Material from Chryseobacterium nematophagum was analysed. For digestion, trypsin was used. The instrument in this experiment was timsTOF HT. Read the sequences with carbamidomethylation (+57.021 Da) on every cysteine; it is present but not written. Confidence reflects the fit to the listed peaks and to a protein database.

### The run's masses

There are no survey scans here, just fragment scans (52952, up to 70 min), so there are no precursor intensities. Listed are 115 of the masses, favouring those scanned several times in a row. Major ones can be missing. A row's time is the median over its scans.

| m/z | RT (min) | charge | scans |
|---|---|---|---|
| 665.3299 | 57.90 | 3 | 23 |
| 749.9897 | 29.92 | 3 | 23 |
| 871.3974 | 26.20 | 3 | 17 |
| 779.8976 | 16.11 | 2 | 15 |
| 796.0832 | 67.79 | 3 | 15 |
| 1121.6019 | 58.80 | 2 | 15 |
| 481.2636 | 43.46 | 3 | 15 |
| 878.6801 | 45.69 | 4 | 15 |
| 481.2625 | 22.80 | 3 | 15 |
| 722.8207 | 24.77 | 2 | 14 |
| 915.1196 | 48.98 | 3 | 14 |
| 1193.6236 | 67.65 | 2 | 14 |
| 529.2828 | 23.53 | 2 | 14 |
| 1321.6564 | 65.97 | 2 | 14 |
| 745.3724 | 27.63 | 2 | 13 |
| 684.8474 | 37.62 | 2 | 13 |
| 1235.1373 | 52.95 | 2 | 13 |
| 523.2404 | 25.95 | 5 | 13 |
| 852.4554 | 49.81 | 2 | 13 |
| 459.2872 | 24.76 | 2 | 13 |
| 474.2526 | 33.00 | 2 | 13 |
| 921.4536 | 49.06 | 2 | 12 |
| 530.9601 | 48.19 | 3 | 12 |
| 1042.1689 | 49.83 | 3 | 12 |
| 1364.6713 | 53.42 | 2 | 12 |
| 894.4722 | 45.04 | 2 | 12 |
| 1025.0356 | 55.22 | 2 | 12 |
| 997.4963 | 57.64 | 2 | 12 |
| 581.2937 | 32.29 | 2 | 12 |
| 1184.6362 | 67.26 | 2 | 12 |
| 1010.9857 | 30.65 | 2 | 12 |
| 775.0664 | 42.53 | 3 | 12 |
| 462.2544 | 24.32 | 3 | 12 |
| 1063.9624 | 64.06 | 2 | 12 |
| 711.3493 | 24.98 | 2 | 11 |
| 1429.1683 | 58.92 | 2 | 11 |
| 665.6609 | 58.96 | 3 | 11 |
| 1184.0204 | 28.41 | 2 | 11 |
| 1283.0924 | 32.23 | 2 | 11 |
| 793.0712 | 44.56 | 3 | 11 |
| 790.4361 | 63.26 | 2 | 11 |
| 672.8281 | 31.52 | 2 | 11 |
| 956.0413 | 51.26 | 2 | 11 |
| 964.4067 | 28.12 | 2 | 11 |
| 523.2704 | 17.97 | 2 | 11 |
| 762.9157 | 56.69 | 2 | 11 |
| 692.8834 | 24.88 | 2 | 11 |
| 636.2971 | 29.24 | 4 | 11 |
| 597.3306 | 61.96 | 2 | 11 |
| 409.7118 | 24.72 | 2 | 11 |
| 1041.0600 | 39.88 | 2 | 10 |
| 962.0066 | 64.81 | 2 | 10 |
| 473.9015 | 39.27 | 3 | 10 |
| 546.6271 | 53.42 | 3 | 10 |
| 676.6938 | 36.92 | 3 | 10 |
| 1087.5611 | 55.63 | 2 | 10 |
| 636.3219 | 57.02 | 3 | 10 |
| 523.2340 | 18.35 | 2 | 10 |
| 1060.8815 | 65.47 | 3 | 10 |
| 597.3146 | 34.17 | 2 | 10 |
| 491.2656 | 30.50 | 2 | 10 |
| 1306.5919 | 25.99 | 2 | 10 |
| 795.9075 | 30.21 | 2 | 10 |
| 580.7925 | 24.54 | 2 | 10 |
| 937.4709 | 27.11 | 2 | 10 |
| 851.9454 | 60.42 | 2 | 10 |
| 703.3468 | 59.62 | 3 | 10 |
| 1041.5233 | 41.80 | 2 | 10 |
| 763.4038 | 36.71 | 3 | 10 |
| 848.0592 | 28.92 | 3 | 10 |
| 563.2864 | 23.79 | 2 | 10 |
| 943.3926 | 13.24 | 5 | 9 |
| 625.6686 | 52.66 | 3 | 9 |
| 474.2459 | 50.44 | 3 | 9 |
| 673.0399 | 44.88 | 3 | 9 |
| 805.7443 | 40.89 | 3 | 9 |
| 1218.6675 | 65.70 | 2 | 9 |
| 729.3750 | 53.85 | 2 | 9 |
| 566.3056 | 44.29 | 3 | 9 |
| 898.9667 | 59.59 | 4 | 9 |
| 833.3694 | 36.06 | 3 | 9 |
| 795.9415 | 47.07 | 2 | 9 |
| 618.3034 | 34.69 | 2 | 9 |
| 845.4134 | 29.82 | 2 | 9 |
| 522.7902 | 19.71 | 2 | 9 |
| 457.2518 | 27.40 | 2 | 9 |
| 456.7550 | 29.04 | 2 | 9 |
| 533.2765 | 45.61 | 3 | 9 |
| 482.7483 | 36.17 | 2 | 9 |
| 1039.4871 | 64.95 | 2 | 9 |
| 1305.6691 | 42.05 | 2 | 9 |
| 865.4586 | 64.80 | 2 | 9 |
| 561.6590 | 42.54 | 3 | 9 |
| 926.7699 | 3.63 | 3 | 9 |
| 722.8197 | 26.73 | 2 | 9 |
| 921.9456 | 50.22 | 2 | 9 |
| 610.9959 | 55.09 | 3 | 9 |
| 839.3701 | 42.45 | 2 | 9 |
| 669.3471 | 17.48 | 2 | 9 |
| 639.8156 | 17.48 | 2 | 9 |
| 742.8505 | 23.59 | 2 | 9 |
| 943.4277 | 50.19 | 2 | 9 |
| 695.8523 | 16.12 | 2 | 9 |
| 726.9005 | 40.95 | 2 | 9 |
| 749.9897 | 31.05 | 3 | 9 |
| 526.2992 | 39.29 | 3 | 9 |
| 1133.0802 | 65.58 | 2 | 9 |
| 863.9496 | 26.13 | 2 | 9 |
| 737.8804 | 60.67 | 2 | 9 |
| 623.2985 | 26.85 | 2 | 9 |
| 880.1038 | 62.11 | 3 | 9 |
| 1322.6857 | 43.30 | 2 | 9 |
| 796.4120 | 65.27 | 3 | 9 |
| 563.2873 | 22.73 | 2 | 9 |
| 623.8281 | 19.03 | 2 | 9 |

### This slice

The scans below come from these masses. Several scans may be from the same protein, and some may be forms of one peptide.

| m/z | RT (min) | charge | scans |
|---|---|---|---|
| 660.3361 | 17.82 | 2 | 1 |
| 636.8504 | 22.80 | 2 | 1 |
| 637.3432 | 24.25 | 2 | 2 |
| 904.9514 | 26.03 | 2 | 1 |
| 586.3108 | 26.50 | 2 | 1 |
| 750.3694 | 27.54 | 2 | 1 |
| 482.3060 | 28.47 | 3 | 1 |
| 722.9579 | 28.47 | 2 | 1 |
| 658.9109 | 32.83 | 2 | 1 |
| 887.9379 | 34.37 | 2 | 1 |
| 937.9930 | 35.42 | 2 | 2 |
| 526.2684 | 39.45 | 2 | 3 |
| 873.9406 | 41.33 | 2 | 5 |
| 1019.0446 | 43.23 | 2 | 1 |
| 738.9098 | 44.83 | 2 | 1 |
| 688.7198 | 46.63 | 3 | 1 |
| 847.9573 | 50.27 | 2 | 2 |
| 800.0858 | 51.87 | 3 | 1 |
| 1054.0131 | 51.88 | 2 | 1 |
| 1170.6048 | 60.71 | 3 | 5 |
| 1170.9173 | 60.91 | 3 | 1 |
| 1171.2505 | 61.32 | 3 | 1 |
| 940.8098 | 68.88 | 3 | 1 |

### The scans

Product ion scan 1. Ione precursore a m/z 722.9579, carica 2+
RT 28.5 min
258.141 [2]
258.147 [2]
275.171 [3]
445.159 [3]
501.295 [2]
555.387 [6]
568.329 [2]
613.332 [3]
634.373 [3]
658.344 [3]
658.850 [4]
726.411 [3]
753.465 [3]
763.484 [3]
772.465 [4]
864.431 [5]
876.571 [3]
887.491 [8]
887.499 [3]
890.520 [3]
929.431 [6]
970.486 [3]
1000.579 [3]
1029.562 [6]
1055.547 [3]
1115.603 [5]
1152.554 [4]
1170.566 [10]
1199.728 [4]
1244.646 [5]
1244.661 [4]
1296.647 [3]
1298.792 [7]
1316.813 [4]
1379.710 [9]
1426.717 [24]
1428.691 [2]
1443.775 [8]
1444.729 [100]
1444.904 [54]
Peptide call: KQAQIIAHPLVVK [90%]
Source protein: DUF4861 domain-containing protein (D1632_05810, A0A3M7LB06)
Explained peaks:
y5: 555.387
b7: 753.465
y7: 763.484
y8: 876.571
b8: 890.520
b11: 1199.728
b12: 1298.792
y12: 1316.813
prec: 1444.904

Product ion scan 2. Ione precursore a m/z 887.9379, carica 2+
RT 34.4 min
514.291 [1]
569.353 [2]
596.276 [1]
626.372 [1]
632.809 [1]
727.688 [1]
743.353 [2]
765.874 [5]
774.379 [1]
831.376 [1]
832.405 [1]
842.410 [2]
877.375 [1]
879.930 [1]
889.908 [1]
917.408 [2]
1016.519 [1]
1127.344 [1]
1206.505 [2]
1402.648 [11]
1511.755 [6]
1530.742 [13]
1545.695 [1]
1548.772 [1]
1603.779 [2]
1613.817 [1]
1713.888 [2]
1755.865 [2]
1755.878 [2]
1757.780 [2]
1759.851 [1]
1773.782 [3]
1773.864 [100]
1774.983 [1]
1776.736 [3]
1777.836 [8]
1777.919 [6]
Peptide call: IMKPVGMTSSFGSYNR [99%]
Source protein: Serine hydrolase (D1632_05160, A0A3M7LEA2)
Explained peaks:
b5: 569.353
y5: 596.276
b6: 626.372
y6: 743.353
y14²⁺: 765.874
y15²⁺: 831.376
y8: 917.408
y11: 1206.505
y13: 1402.648
y14: 1530.742

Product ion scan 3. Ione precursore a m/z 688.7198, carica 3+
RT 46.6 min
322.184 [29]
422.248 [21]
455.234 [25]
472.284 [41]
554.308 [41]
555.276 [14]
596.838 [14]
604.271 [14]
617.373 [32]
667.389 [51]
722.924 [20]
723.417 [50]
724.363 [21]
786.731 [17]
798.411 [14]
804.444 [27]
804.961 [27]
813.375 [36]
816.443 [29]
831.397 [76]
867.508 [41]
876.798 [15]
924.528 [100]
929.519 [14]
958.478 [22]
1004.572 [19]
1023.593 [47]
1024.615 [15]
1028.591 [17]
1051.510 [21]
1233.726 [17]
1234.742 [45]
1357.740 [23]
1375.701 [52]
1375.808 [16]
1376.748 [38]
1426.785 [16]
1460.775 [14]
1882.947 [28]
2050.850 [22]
Peptide call: ALGNTYPNPLVGSIIVHNGK [90%]
Source protein: Riboflavin biosynthesis protein RibD (ribD, A0A3M7LDQ0)
Explained peaks:
y4: 455.234
y5: 554.308
y12²⁺: 617.373
y6: 667.389
y14²⁺: 722.924
y15²⁺: 804.444
b8-H2O: 813.375
b8: 831.397
y8: 867.508
y9: 924.528
y10: 1023.593
y12: 1233.726

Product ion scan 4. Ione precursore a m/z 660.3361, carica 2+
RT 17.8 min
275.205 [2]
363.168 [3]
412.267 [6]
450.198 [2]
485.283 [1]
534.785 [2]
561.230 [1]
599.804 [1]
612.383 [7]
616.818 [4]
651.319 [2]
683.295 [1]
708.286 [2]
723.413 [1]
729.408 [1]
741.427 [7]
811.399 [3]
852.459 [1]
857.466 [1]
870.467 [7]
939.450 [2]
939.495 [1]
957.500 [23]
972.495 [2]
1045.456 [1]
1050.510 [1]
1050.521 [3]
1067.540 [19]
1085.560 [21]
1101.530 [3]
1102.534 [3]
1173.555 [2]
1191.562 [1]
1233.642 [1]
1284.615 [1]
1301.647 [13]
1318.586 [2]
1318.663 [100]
Peptide call: SFQSEESIHKK [99%]
Source protein: Flavin reductase family protein (D1631_15145, A0A3M7TJH5)
Explained peaks:
y2: 275.205
b3: 363.168
y3: 412.267
b4: 450.198
b5-H2O: 561.230
y5: 612.383
y10²⁺: 616.818
b6: 708.286
y6-H2O: 723.413
y6: 741.427
y7-H2O: 852.459
y7: 870.467
y8-H2O: 939.495
y8: 957.500
b9: 1045.456
y9-H2O: 1067.540
y9: 1085.560
b10: 1173.555

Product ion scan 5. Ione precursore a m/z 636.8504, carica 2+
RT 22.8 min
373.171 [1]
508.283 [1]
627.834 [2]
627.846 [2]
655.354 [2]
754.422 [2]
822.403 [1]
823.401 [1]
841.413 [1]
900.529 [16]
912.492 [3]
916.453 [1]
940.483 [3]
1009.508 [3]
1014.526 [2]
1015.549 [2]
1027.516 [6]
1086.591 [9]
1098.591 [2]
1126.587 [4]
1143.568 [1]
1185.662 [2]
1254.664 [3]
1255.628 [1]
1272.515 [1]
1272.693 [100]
Peptide call: SVADPTRNVSVK [98%]
Source protein: Uncharacterized protein (D1632_18075, A0A3M7L8E3)
Explained peaks:
b4: 373.171
y9²⁺: 508.283
prec-H2O²⁺: 627.846
internal PTRNVS: 655.354
b8-H2O: 823.401
b8: 841.413
y8: 900.529
a9: 912.492
b9: 940.483
b10-H2O: 1009.508
y9: 1015.549
b10: 1027.516
y10: 1086.591
a11: 1098.591
b11: 1126.587
y11: 1185.662
prec: 1272.693

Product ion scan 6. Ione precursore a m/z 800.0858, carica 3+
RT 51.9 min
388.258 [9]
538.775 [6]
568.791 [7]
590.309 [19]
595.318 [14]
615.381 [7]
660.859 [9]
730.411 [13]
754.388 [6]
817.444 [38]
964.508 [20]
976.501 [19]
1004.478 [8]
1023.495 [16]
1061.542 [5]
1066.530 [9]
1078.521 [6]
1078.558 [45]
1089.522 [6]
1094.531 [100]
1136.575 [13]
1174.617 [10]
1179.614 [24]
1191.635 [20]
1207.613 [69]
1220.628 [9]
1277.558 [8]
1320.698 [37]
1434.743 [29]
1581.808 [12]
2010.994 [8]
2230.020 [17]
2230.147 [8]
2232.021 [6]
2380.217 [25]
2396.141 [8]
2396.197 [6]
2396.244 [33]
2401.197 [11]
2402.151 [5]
Peptide call: APIFTHSPNEIINFSDNIIQK [99%]
Source protein: Riboflavin biosynthesis protein RibD (ribD, A0A3M7LDQ0)
Explained peaks:
y3: 388.258
y5: 615.381
b12²⁺: 660.859
y6: 730.411
b7: 754.388
y7: 817.444
y8: 964.508
y17-H2O²⁺: 976.501
y9-NH3: 1061.542
a10: 1066.530
y9: 1078.558
b10: 1094.531
y10-NH3: 1174.617
a11: 1179.614
y10: 1191.635
b11: 1207.613
b12: 1320.698
b13: 1434.743
b14: 1581.808
b18: 2010.994
y19: 2230.147

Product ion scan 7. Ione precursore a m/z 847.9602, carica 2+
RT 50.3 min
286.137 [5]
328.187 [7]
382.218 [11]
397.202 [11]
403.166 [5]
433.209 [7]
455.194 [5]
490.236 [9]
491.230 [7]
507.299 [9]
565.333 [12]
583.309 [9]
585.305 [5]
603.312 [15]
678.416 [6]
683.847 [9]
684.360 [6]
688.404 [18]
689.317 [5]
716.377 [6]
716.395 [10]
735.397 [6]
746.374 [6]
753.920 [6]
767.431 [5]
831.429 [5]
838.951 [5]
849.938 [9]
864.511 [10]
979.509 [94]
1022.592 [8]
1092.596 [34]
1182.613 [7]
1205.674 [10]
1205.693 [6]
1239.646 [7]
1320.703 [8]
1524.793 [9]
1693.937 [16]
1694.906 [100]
Peptide call: GIGFDLLPDEIKYSK [99%]
Source protein: Flavin reductase family protein (D1631_15145, A0A3M7TJH5)
Explained peaks:
y3: 397.202
internal IGFD: 433.209
b5: 490.236
y4-H2O: 507.299
internal PDEIK: 583.309
b6-H2O: 585.305
b6: 603.312
a7: 688.404
b7: 716.395
internal PDEIKY: 746.374
y6: 767.431
prec-H2O²⁺: 838.951
y8: 979.509
y9: 1092.596
y10: 1205.674
y11: 1320.703
y13: 1524.793
prec: 1694.906

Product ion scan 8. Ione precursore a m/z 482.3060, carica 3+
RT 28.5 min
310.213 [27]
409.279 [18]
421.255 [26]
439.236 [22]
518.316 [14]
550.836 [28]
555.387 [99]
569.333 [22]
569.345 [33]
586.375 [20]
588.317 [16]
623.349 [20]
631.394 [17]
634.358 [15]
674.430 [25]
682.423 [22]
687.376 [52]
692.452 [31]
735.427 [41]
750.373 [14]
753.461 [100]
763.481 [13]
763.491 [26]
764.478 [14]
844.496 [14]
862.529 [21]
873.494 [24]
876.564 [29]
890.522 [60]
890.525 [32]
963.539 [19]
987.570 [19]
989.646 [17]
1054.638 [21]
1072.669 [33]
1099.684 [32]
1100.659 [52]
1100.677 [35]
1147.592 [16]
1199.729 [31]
The same neutral mass as scan 1, in a different charge state and at about the same time. Recurring here: scan 1's b7, b8, b11, y5, y7 and y8.
Peptide call: KQAQIIAHPLVVK [99%]
Source protein: DUF4861 domain-containing protein (D1632_05810, A0A3M7LB06)
Explained peaks:
internal PLV: 310.213
internal PLVV: 409.279
b4-NH3: 439.236
b10²⁺: 550.836
y5: 555.387
b5: 569.345
b6: 682.423
y6: 692.452
b7: 753.461
y7: 763.481
a8: 862.529
b8-NH3: 873.494
y8: 876.564
b8: 890.522
b9: 987.570
y9: 989.646
a10: 1072.669
b10: 1100.659
y10-NH3: 1100.677
b11: 1199.729

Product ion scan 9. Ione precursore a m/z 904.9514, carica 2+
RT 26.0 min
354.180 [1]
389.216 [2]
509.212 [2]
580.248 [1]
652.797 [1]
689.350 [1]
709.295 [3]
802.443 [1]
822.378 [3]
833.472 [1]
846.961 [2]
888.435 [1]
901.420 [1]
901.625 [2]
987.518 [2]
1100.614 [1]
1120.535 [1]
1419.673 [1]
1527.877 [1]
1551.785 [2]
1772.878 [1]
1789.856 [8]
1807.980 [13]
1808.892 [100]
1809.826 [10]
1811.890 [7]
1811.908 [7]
Peptide call: AGENHAEINAINSVQNK [90%]
Source protein: Riboflavin biosynthesis protein RibD (ribD, A0A3M7LDQ0)
Explained peaks:
y3: 389.216
b5: 509.212
b6: 580.248
b13-NH3²⁺: 652.797
y6: 689.350
b7: 709.295
y7: 802.443
b8: 822.378
y9: 987.518
y10: 1100.614
b11: 1120.535
y14: 1551.785
prec: 1808.892

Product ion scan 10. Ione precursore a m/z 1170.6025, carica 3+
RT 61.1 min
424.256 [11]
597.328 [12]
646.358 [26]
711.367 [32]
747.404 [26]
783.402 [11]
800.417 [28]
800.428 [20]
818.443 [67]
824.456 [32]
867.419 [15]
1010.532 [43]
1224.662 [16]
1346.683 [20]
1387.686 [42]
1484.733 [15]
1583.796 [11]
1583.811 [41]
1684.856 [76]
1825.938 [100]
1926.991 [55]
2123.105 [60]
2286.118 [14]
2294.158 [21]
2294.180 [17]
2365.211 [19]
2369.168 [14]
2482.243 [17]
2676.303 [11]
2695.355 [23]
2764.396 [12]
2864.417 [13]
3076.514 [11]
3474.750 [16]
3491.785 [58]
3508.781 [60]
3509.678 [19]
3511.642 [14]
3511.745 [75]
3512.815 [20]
Peptide call: NITLGFTAPTEAGNPVTPTTSNTTLWLNYSSIK [90%]
Source protein: Uncharacterized protein (D1632_18075, A0A3M7L8E3)
Explained peaks:
b4-H2O: 424.256
y5: 597.328
b6: 646.358
y6: 711.367
b7: 747.404
b8-H2O: 800.428
b8: 818.443
y7: 824.456
y8: 1010.532
y10: 1224.662
y25²⁺: 1346.683
b14: 1387.686
b15: 1484.733
b16: 1583.811
b17: 1684.856
y16: 1825.938
y17: 1926.991
y19: 2123.105
b23: 2286.118
y21: 2294.158
y22: 2365.211
b24-H2O: 2369.168
b25-H2O: 2482.243
y27: 2864.417
b29: 3076.514

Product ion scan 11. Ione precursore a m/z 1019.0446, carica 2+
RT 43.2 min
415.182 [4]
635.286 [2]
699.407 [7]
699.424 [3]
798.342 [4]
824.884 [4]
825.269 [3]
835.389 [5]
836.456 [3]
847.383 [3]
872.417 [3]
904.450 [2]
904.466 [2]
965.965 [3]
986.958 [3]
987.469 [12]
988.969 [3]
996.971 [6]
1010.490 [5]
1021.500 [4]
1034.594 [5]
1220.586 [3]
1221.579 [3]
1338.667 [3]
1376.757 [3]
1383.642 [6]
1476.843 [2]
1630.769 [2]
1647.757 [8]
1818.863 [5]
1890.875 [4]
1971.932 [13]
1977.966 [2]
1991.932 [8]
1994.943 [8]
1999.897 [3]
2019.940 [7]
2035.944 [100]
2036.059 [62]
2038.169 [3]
Peptide call: IDDAFVGEGVVVHPNIVEK [90%]
Source protein: DUF4861 domain-containing protein (D1632_05810, A0A3M7LB06)
Explained peaks:
b4: 415.182
y6: 699.407
y7: 836.456
b8: 847.383
y9: 1034.594
b13: 1338.667
y13: 1376.757

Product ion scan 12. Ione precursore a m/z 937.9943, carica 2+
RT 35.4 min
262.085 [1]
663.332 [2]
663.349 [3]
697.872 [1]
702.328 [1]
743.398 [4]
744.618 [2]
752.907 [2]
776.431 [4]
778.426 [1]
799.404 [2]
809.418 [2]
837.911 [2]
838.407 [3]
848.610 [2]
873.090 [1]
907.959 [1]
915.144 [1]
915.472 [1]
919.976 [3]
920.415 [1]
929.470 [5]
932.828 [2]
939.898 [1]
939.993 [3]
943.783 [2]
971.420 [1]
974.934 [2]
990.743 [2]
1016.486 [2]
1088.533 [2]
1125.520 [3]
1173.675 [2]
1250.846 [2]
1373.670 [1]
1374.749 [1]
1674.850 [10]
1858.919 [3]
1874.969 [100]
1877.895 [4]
Peptide call: SLGDQGGSGNLIICEVKK [90%]
Source protein: Flavin reductase family protein (D1631_15145, A0A3M7TJH5)
Explained peaks:
y5: 663.349
y14-NH3²⁺: 743.398
y6: 776.431
y15²⁺: 809.418
y16²⁺: 837.911
y16²⁺ M+1: 838.407
prec-NH3²⁺: 929.470
y10: 1173.675
y13: 1374.749
y16: 1674.850
prec: 1874.969

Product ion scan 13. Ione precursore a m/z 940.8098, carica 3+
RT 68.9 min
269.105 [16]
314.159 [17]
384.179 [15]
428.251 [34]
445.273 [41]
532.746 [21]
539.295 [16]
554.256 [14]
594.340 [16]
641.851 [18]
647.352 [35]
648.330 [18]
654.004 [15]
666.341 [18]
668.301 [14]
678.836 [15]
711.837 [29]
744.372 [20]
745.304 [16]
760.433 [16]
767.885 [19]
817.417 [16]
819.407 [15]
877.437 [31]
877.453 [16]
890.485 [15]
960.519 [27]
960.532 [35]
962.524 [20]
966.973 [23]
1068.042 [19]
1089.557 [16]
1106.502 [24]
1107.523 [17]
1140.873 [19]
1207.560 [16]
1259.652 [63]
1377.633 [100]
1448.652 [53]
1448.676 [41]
Peptide call: GIVHMQGYGYVGDAIAVEAELMAQVAK [90%]
Source protein: Multifunctional fusion protein (fabZ, A0A3M7LD04)
Explained peaks:
internal HM: 269.105
y4-NH3: 428.251
y4: 445.273
y6: 647.352
b6-H2O: 648.330
b6: 666.341
y7: 760.433
y9: 960.519
y10: 1089.557
b10: 1106.502
y12: 1259.652
b13: 1377.633
b14: 1448.652

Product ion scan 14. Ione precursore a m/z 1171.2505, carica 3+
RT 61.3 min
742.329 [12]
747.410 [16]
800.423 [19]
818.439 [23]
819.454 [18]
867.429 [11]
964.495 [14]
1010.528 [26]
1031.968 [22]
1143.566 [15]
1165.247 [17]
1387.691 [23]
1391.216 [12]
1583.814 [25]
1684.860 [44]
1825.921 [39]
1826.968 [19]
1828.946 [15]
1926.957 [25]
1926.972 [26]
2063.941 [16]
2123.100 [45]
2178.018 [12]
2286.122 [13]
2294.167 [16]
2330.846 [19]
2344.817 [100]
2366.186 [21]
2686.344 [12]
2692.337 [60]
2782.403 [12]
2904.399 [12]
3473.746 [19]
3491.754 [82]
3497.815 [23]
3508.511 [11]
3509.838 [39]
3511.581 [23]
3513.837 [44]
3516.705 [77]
Peptide call: NITLGFTAPTEAGN(+0.98)PVTPTTSNTTLWLNYSSIK as its M+1 isotope [55%]
Source protein: Uncharacterized protein (D1632_18075, A0A3M7L8E3), if the peptide is right
Explained peaks:
b8-H2O: 800.423
b8: 818.439
y8: 1010.528
prec-NH3³⁺: 1165.247
y16: 1825.921
y17: 1926.972
y19: 2123.100
y22: 2366.186
b27-H2O: 2782.403

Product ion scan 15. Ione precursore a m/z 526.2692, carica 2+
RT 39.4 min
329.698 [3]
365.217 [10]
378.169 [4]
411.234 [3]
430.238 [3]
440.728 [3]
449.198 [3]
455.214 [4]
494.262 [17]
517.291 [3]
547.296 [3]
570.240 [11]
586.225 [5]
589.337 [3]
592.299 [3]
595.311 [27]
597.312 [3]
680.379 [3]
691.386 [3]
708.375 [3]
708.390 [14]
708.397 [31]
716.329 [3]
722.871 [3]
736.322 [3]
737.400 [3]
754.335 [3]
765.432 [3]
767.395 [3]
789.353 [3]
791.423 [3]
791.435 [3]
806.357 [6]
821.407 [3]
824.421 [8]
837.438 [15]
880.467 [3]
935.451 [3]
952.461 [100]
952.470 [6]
Peptide call: not identified

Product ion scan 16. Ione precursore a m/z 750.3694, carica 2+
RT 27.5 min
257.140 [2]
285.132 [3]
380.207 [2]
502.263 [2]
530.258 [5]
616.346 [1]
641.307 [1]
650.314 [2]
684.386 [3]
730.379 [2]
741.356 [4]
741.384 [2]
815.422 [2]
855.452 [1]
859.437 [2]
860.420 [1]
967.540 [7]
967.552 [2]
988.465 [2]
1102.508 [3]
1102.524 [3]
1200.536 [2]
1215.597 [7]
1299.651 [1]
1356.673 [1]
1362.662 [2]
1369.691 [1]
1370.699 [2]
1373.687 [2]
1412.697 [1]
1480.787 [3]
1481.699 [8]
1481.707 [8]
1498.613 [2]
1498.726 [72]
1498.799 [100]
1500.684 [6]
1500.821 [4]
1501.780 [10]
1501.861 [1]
Peptide call: HFINENEEVNVR [90%]
Source protein: DUF4861 domain-containing protein (D1632_05810, A0A3M7LB06)
Explained peaks:
a2: 257.140
b2: 285.132
b3-H2O: 380.207
y5: 616.346
b5: 641.307
prec-H2O²⁺: 741.356
y7: 859.437
y8: 988.465
y9: 1102.508
y10: 1215.597
y11: 1362.662

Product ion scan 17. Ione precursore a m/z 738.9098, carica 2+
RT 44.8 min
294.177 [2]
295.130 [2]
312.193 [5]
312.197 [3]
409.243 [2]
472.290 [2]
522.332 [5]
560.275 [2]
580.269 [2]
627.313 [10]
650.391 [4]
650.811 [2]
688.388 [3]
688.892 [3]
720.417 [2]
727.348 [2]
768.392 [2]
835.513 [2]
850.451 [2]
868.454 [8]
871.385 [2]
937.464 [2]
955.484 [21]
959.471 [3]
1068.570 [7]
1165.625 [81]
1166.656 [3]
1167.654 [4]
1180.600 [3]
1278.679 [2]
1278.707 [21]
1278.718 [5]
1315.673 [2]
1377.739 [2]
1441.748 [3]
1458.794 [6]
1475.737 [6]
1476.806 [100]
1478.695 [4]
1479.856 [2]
Peptide call: TPLPISQLTTYSR [99%]
Source protein: DUF4861 domain-containing protein (D1632_05810, A0A3M7LB06)
Explained peaks:
b3-H2O: 294.177
b3: 312.193
b4: 409.243
b5: 522.332
y5: 627.313
y12²⁺: 688.388
y12²⁺ M+1: 688.892
y7-H2O: 850.451
y7: 868.454
y8-H2O: 937.464
y8: 955.484
y9: 1068.570
y10: 1165.625
y11: 1278.707
prec: 1476.806

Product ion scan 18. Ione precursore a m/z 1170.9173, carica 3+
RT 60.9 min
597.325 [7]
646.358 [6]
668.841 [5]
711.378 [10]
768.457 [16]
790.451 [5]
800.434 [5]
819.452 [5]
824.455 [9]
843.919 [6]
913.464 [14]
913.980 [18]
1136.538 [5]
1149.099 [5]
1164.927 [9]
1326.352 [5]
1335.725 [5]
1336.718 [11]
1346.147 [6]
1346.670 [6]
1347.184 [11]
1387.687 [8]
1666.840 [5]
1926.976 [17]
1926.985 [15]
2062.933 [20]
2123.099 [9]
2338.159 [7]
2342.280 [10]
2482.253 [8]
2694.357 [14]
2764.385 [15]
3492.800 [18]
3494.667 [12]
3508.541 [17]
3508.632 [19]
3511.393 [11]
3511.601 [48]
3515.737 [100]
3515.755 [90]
Peptide call: NITLGFTAPTEAGNPVTPTTSNTTLWLNYSSIK as its M+1 isotope [70%] or NITLGFTAPTEAGN(+0.98)PVTPTTSNTTLWLNYSSIK [10%]
Source protein: Uncharacterized protein (D1632_18075, A0A3M7L8E3), if the peptide is right
Explained peaks for the first candidate:
y5: 597.325
b6: 646.358
y6: 711.378
b8-H2O: 800.434
y7: 824.455
y16²⁺: 913.464
prec-NH3³⁺: 1164.927
y25²⁺: 1346.670
b14: 1387.687
b17-H2O: 1666.840
y17: 1926.985
y19: 2123.099
b25-H2O: 2482.253

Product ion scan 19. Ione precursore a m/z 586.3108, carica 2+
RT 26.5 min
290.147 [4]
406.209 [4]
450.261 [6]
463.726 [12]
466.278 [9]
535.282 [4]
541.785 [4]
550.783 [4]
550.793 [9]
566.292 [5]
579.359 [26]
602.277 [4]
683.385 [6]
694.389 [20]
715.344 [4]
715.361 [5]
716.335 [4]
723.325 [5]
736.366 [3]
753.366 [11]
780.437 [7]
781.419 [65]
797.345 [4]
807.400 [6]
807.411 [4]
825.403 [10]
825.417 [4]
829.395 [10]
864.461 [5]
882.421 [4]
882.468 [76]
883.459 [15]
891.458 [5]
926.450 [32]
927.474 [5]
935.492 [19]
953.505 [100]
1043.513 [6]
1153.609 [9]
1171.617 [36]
Peptide call: AFATSDIYRK [99%]
Source protein: Serine hydrolase (D1632_05160, A0A3M7LEA2)
Explained peaks:
b3: 290.147
y3: 466.278
y9-H2O²⁺: 541.785
y9²⁺: 550.793
y4: 579.359
y5: 694.389
y6: 781.419
y7-H2O: 864.461
y7: 882.468
y8-H2O: 935.492
y8: 953.505
prec: 1171.617

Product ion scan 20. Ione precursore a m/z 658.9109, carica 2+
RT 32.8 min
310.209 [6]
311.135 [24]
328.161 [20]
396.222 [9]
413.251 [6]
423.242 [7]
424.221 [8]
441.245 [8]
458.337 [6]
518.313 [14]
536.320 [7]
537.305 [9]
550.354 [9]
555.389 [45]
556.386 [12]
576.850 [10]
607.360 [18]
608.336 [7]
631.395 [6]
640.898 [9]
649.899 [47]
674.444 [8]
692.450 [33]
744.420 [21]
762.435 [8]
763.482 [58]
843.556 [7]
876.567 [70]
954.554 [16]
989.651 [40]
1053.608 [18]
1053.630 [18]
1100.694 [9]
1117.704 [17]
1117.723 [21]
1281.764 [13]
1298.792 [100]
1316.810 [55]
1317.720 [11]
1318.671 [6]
Relative to scan 8, this peptide measures about 128.09 Da lighter. Shared peaks include scan 8's y5, y6, y7, y8 and y9. Shifted by that mass: scan 8's b5 to 441.245 (b4 here), b8 to 762.435 (b7 here).
Peptide call: QAQIIAHPLVVK [99%]
Source protein: DUF4861 domain-containing protein (D1632_05810, A0A3M7LB06)
Explained peaks:
b3-NH3: 311.135
b3: 328.161
a4: 413.251
b4-H2O: 423.242
b4-NH3: 424.221
b4: 441.245
y4: 458.337
b10²⁺: 536.320
b5-NH3: 537.305
y5: 555.389
b11-H2O²⁺: 576.850
b6-H2O: 607.360
b6-NH3: 608.336
prec-H2O²⁺: 649.899
y6: 692.450
b7-H2O: 744.420
b7: 762.435
y7: 763.482
y8: 876.567
b9-H2O: 954.554
y9: 989.651
b10-H2O: 1053.630
y10-NH3: 1100.694
y10: 1117.704
prec: 1316.810

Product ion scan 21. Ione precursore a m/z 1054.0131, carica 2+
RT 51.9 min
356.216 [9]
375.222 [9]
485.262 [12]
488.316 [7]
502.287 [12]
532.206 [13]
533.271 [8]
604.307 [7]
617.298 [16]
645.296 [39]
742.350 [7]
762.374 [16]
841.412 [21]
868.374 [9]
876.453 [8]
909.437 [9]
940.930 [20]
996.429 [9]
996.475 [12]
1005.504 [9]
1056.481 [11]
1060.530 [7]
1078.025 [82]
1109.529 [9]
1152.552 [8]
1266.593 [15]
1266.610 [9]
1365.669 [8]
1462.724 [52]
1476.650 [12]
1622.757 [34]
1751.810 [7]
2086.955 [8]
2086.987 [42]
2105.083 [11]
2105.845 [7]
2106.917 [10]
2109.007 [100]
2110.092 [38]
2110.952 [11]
Peptide call: LIEECPVNFECEVLEVK [99%]
Source protein: Flavin reductase family protein (D1631_15145, A0A3M7TJH5)
Explained peaks:
b3: 356.216
y3: 375.222
b4: 485.262
y4: 488.316
internal IEEC: 532.206
a5: 617.298
b5: 645.296
b6: 742.350
b7: 841.412
y7: 876.453
y15²⁺: 940.930
y8: 1005.504
y9: 1152.552
y10: 1266.610
y11: 1365.669
y12: 1462.724
y13: 1622.757
y14: 1751.810

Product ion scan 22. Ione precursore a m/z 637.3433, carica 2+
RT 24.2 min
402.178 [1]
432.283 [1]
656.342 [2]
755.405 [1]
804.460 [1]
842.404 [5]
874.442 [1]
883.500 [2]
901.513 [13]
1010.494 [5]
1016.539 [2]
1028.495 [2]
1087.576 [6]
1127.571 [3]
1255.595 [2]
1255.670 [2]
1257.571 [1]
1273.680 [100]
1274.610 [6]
Compared with scan 5, this peptide measures about 0.99 Da heavier. Moved by the same mass: that scan's b8 to 842.404, b10 to 1028.495, b11 to 1127.571, y8 to 901.513, y9 to 1016.539.
Peptide call: SVADPTRN(+0.98)VSVK [90%]
Source protein: Uncharacterized protein (D1632_18075, A0A3M7L8E3)
Explained peaks:
y4: 432.283
internal PTRN(+0.98)VS: 656.342
y7: 804.460
b8: 842.404
y8-H2O: 883.500
y8: 901.513
b10-H2O: 1010.494
y9: 1016.539
b10: 1028.495
y10: 1087.576
b11: 1127.571
prec: 1273.680

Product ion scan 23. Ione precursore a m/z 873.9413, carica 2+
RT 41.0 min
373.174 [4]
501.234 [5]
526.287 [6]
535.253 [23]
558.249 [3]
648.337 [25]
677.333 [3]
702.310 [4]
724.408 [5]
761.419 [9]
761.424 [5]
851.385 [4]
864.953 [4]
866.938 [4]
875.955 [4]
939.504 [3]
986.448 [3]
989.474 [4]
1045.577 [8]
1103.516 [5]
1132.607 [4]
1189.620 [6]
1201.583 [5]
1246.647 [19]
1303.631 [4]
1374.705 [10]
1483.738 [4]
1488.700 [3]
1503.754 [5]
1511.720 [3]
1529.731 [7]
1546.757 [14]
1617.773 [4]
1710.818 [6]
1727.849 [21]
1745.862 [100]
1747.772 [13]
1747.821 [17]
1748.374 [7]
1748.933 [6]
Compared with scan 12, this peptide measures about 128.11 Da lighter. Moved by the same mass: that scan's y5 to 535.253 (y4 here), y6 to 648.337 (y5 here), y10 to 1045.577 (y9 here), y13 to 1246.647 (y12 here), y16 to 1546.757 (y15 here).
Peptide call: SLGDQGGSGNLIICEVK [99%]
Source protein: Flavin reductase family protein (D1631_15145, A0A3M7TJH5)
Explained peaks:
b4: 373.174
b5: 501.234
y4: 535.253
b6: 558.249
y5: 648.337
b8: 702.310
y6: 761.424
b11: 986.448
y9: 1045.577
y10: 1132.607
y11: 1189.620
y12: 1246.647
y13: 1374.705
y15-NH3: 1529.731
y15: 1546.757

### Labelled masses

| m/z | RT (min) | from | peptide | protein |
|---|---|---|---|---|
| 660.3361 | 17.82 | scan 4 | SFQSEESIHKK | Flavin reductase family protein (A0A3M7TJH5) |
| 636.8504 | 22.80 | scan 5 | SVADPTRNVSVK | Uncharacterized protein (A0A3M7L8E3) |
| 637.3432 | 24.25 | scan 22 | SVADPTRN(+0.98)VSVK | Uncharacterized protein (A0A3M7L8E3) |
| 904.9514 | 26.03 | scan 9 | AGENHAEINAINSVQNK | ribD |
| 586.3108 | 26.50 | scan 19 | AFATSDIYRK | Serine hydrolase (A0A3M7LEA2) |
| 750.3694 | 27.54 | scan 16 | HFINENEEVNVR | DUF4861 domain-containing protein (A0A3M7LB06) |
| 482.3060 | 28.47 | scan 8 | KQAQIIAHPLVVK | DUF4861 domain-containing protein (A0A3M7LB06) |
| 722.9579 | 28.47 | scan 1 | KQAQIIAHPLVVK | DUF4861 domain-containing protein (A0A3M7LB06) |
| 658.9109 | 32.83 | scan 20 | QAQIIAHPLVVK | DUF4861 domain-containing protein (A0A3M7LB06) |
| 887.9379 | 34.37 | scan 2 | IMKPVGMTSSFGSYNR | Serine hydrolase (A0A3M7LEA2) |
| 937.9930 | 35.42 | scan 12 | SLGDQGGSGNLIICEVKK | Flavin reductase family protein (A0A3M7TJH5) |
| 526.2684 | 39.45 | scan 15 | no label | - |
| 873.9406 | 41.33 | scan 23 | SLGDQGGSGNLIICEVK | Flavin reductase family protein (A0A3M7TJH5) |
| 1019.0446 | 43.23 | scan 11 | IDDAFVGEGVVVHPNIVEK | DUF4861 domain-containing protein (A0A3M7LB06) |
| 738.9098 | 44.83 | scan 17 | TPLPISQLTTYSR | DUF4861 domain-containing protein (A0A3M7LB06) |
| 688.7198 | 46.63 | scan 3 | ALGNTYPNPLVGSIIVHNGK | ribD |
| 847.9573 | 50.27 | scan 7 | GIGFDLLPDEIKYSK | Flavin reductase family protein (A0A3M7TJH5) |
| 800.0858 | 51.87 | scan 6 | APIFTHSPNEIINFSDNIIQK | ribD |
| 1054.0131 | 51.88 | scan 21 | LIEECPVNFECEVLEVK | Flavin reductase family protein (A0A3M7TJH5) |
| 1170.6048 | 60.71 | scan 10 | NITLGFTAPTEAGNPVTPTTSNTTLWLNYSSIK | Uncharacterized protein (A0A3M7L8E3) |
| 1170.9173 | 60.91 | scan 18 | NITLGFTAPTEAGNPVTPTTSNTTLWLNYSSIK as its M+1 isotope (uncertain) | Uncharacterized protein (A0A3M7L8E3), if the peptide is right |
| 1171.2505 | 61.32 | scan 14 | NITLGFTAPTEAGN(+0.98)PVTPTTSNTTLWLNYSSIK as its M+1 isotope (uncertain) | Uncharacterized protein (A0A3M7L8E3), if the peptide is right |
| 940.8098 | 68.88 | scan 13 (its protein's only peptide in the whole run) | GIVHMQGYGYVGDAIAVEAELMAQVAK | fabZ (rests on one peptide) |

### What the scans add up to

- Scans 1, 8, 11, 16, 17 and 20: 5 peptides of DUF4861 domain-containing protein (D1632_05810, A0A3M7LB06). These scans cover residues 51-62, 109-121, 311-329 and 379-391 of its 393 residues.
- Scans 2 and 19: 2 peptides of Serine hydrolase (D1632_05160, A0A3M7LEA2). These scans cover residues 202-217 and 400-409 of its 514 residues.
- Scans 3, 6 and 9: 3 peptides of Riboflavin biosynthesis protein RibD (ribD, A0A3M7LDQ0). These scans cover residues 17-36, 46-62 and 316-336 of its 339 residues.
- Scans 4, 7, 12, 21 and 23: 5 peptides of Flavin reductase family protein (D1631_15145, A0A3M7TJH5). These scans cover residues 127-161, 210-224 and 244-254 of its 274 residues.
- Scans 5, 10 and 22: 2 peptides of Uncharacterized protein (D1632_18075, A0A3M7L8E3). These scans cover residues 52-96 of its 192 residues. Scans 14 and 18 may belong here too.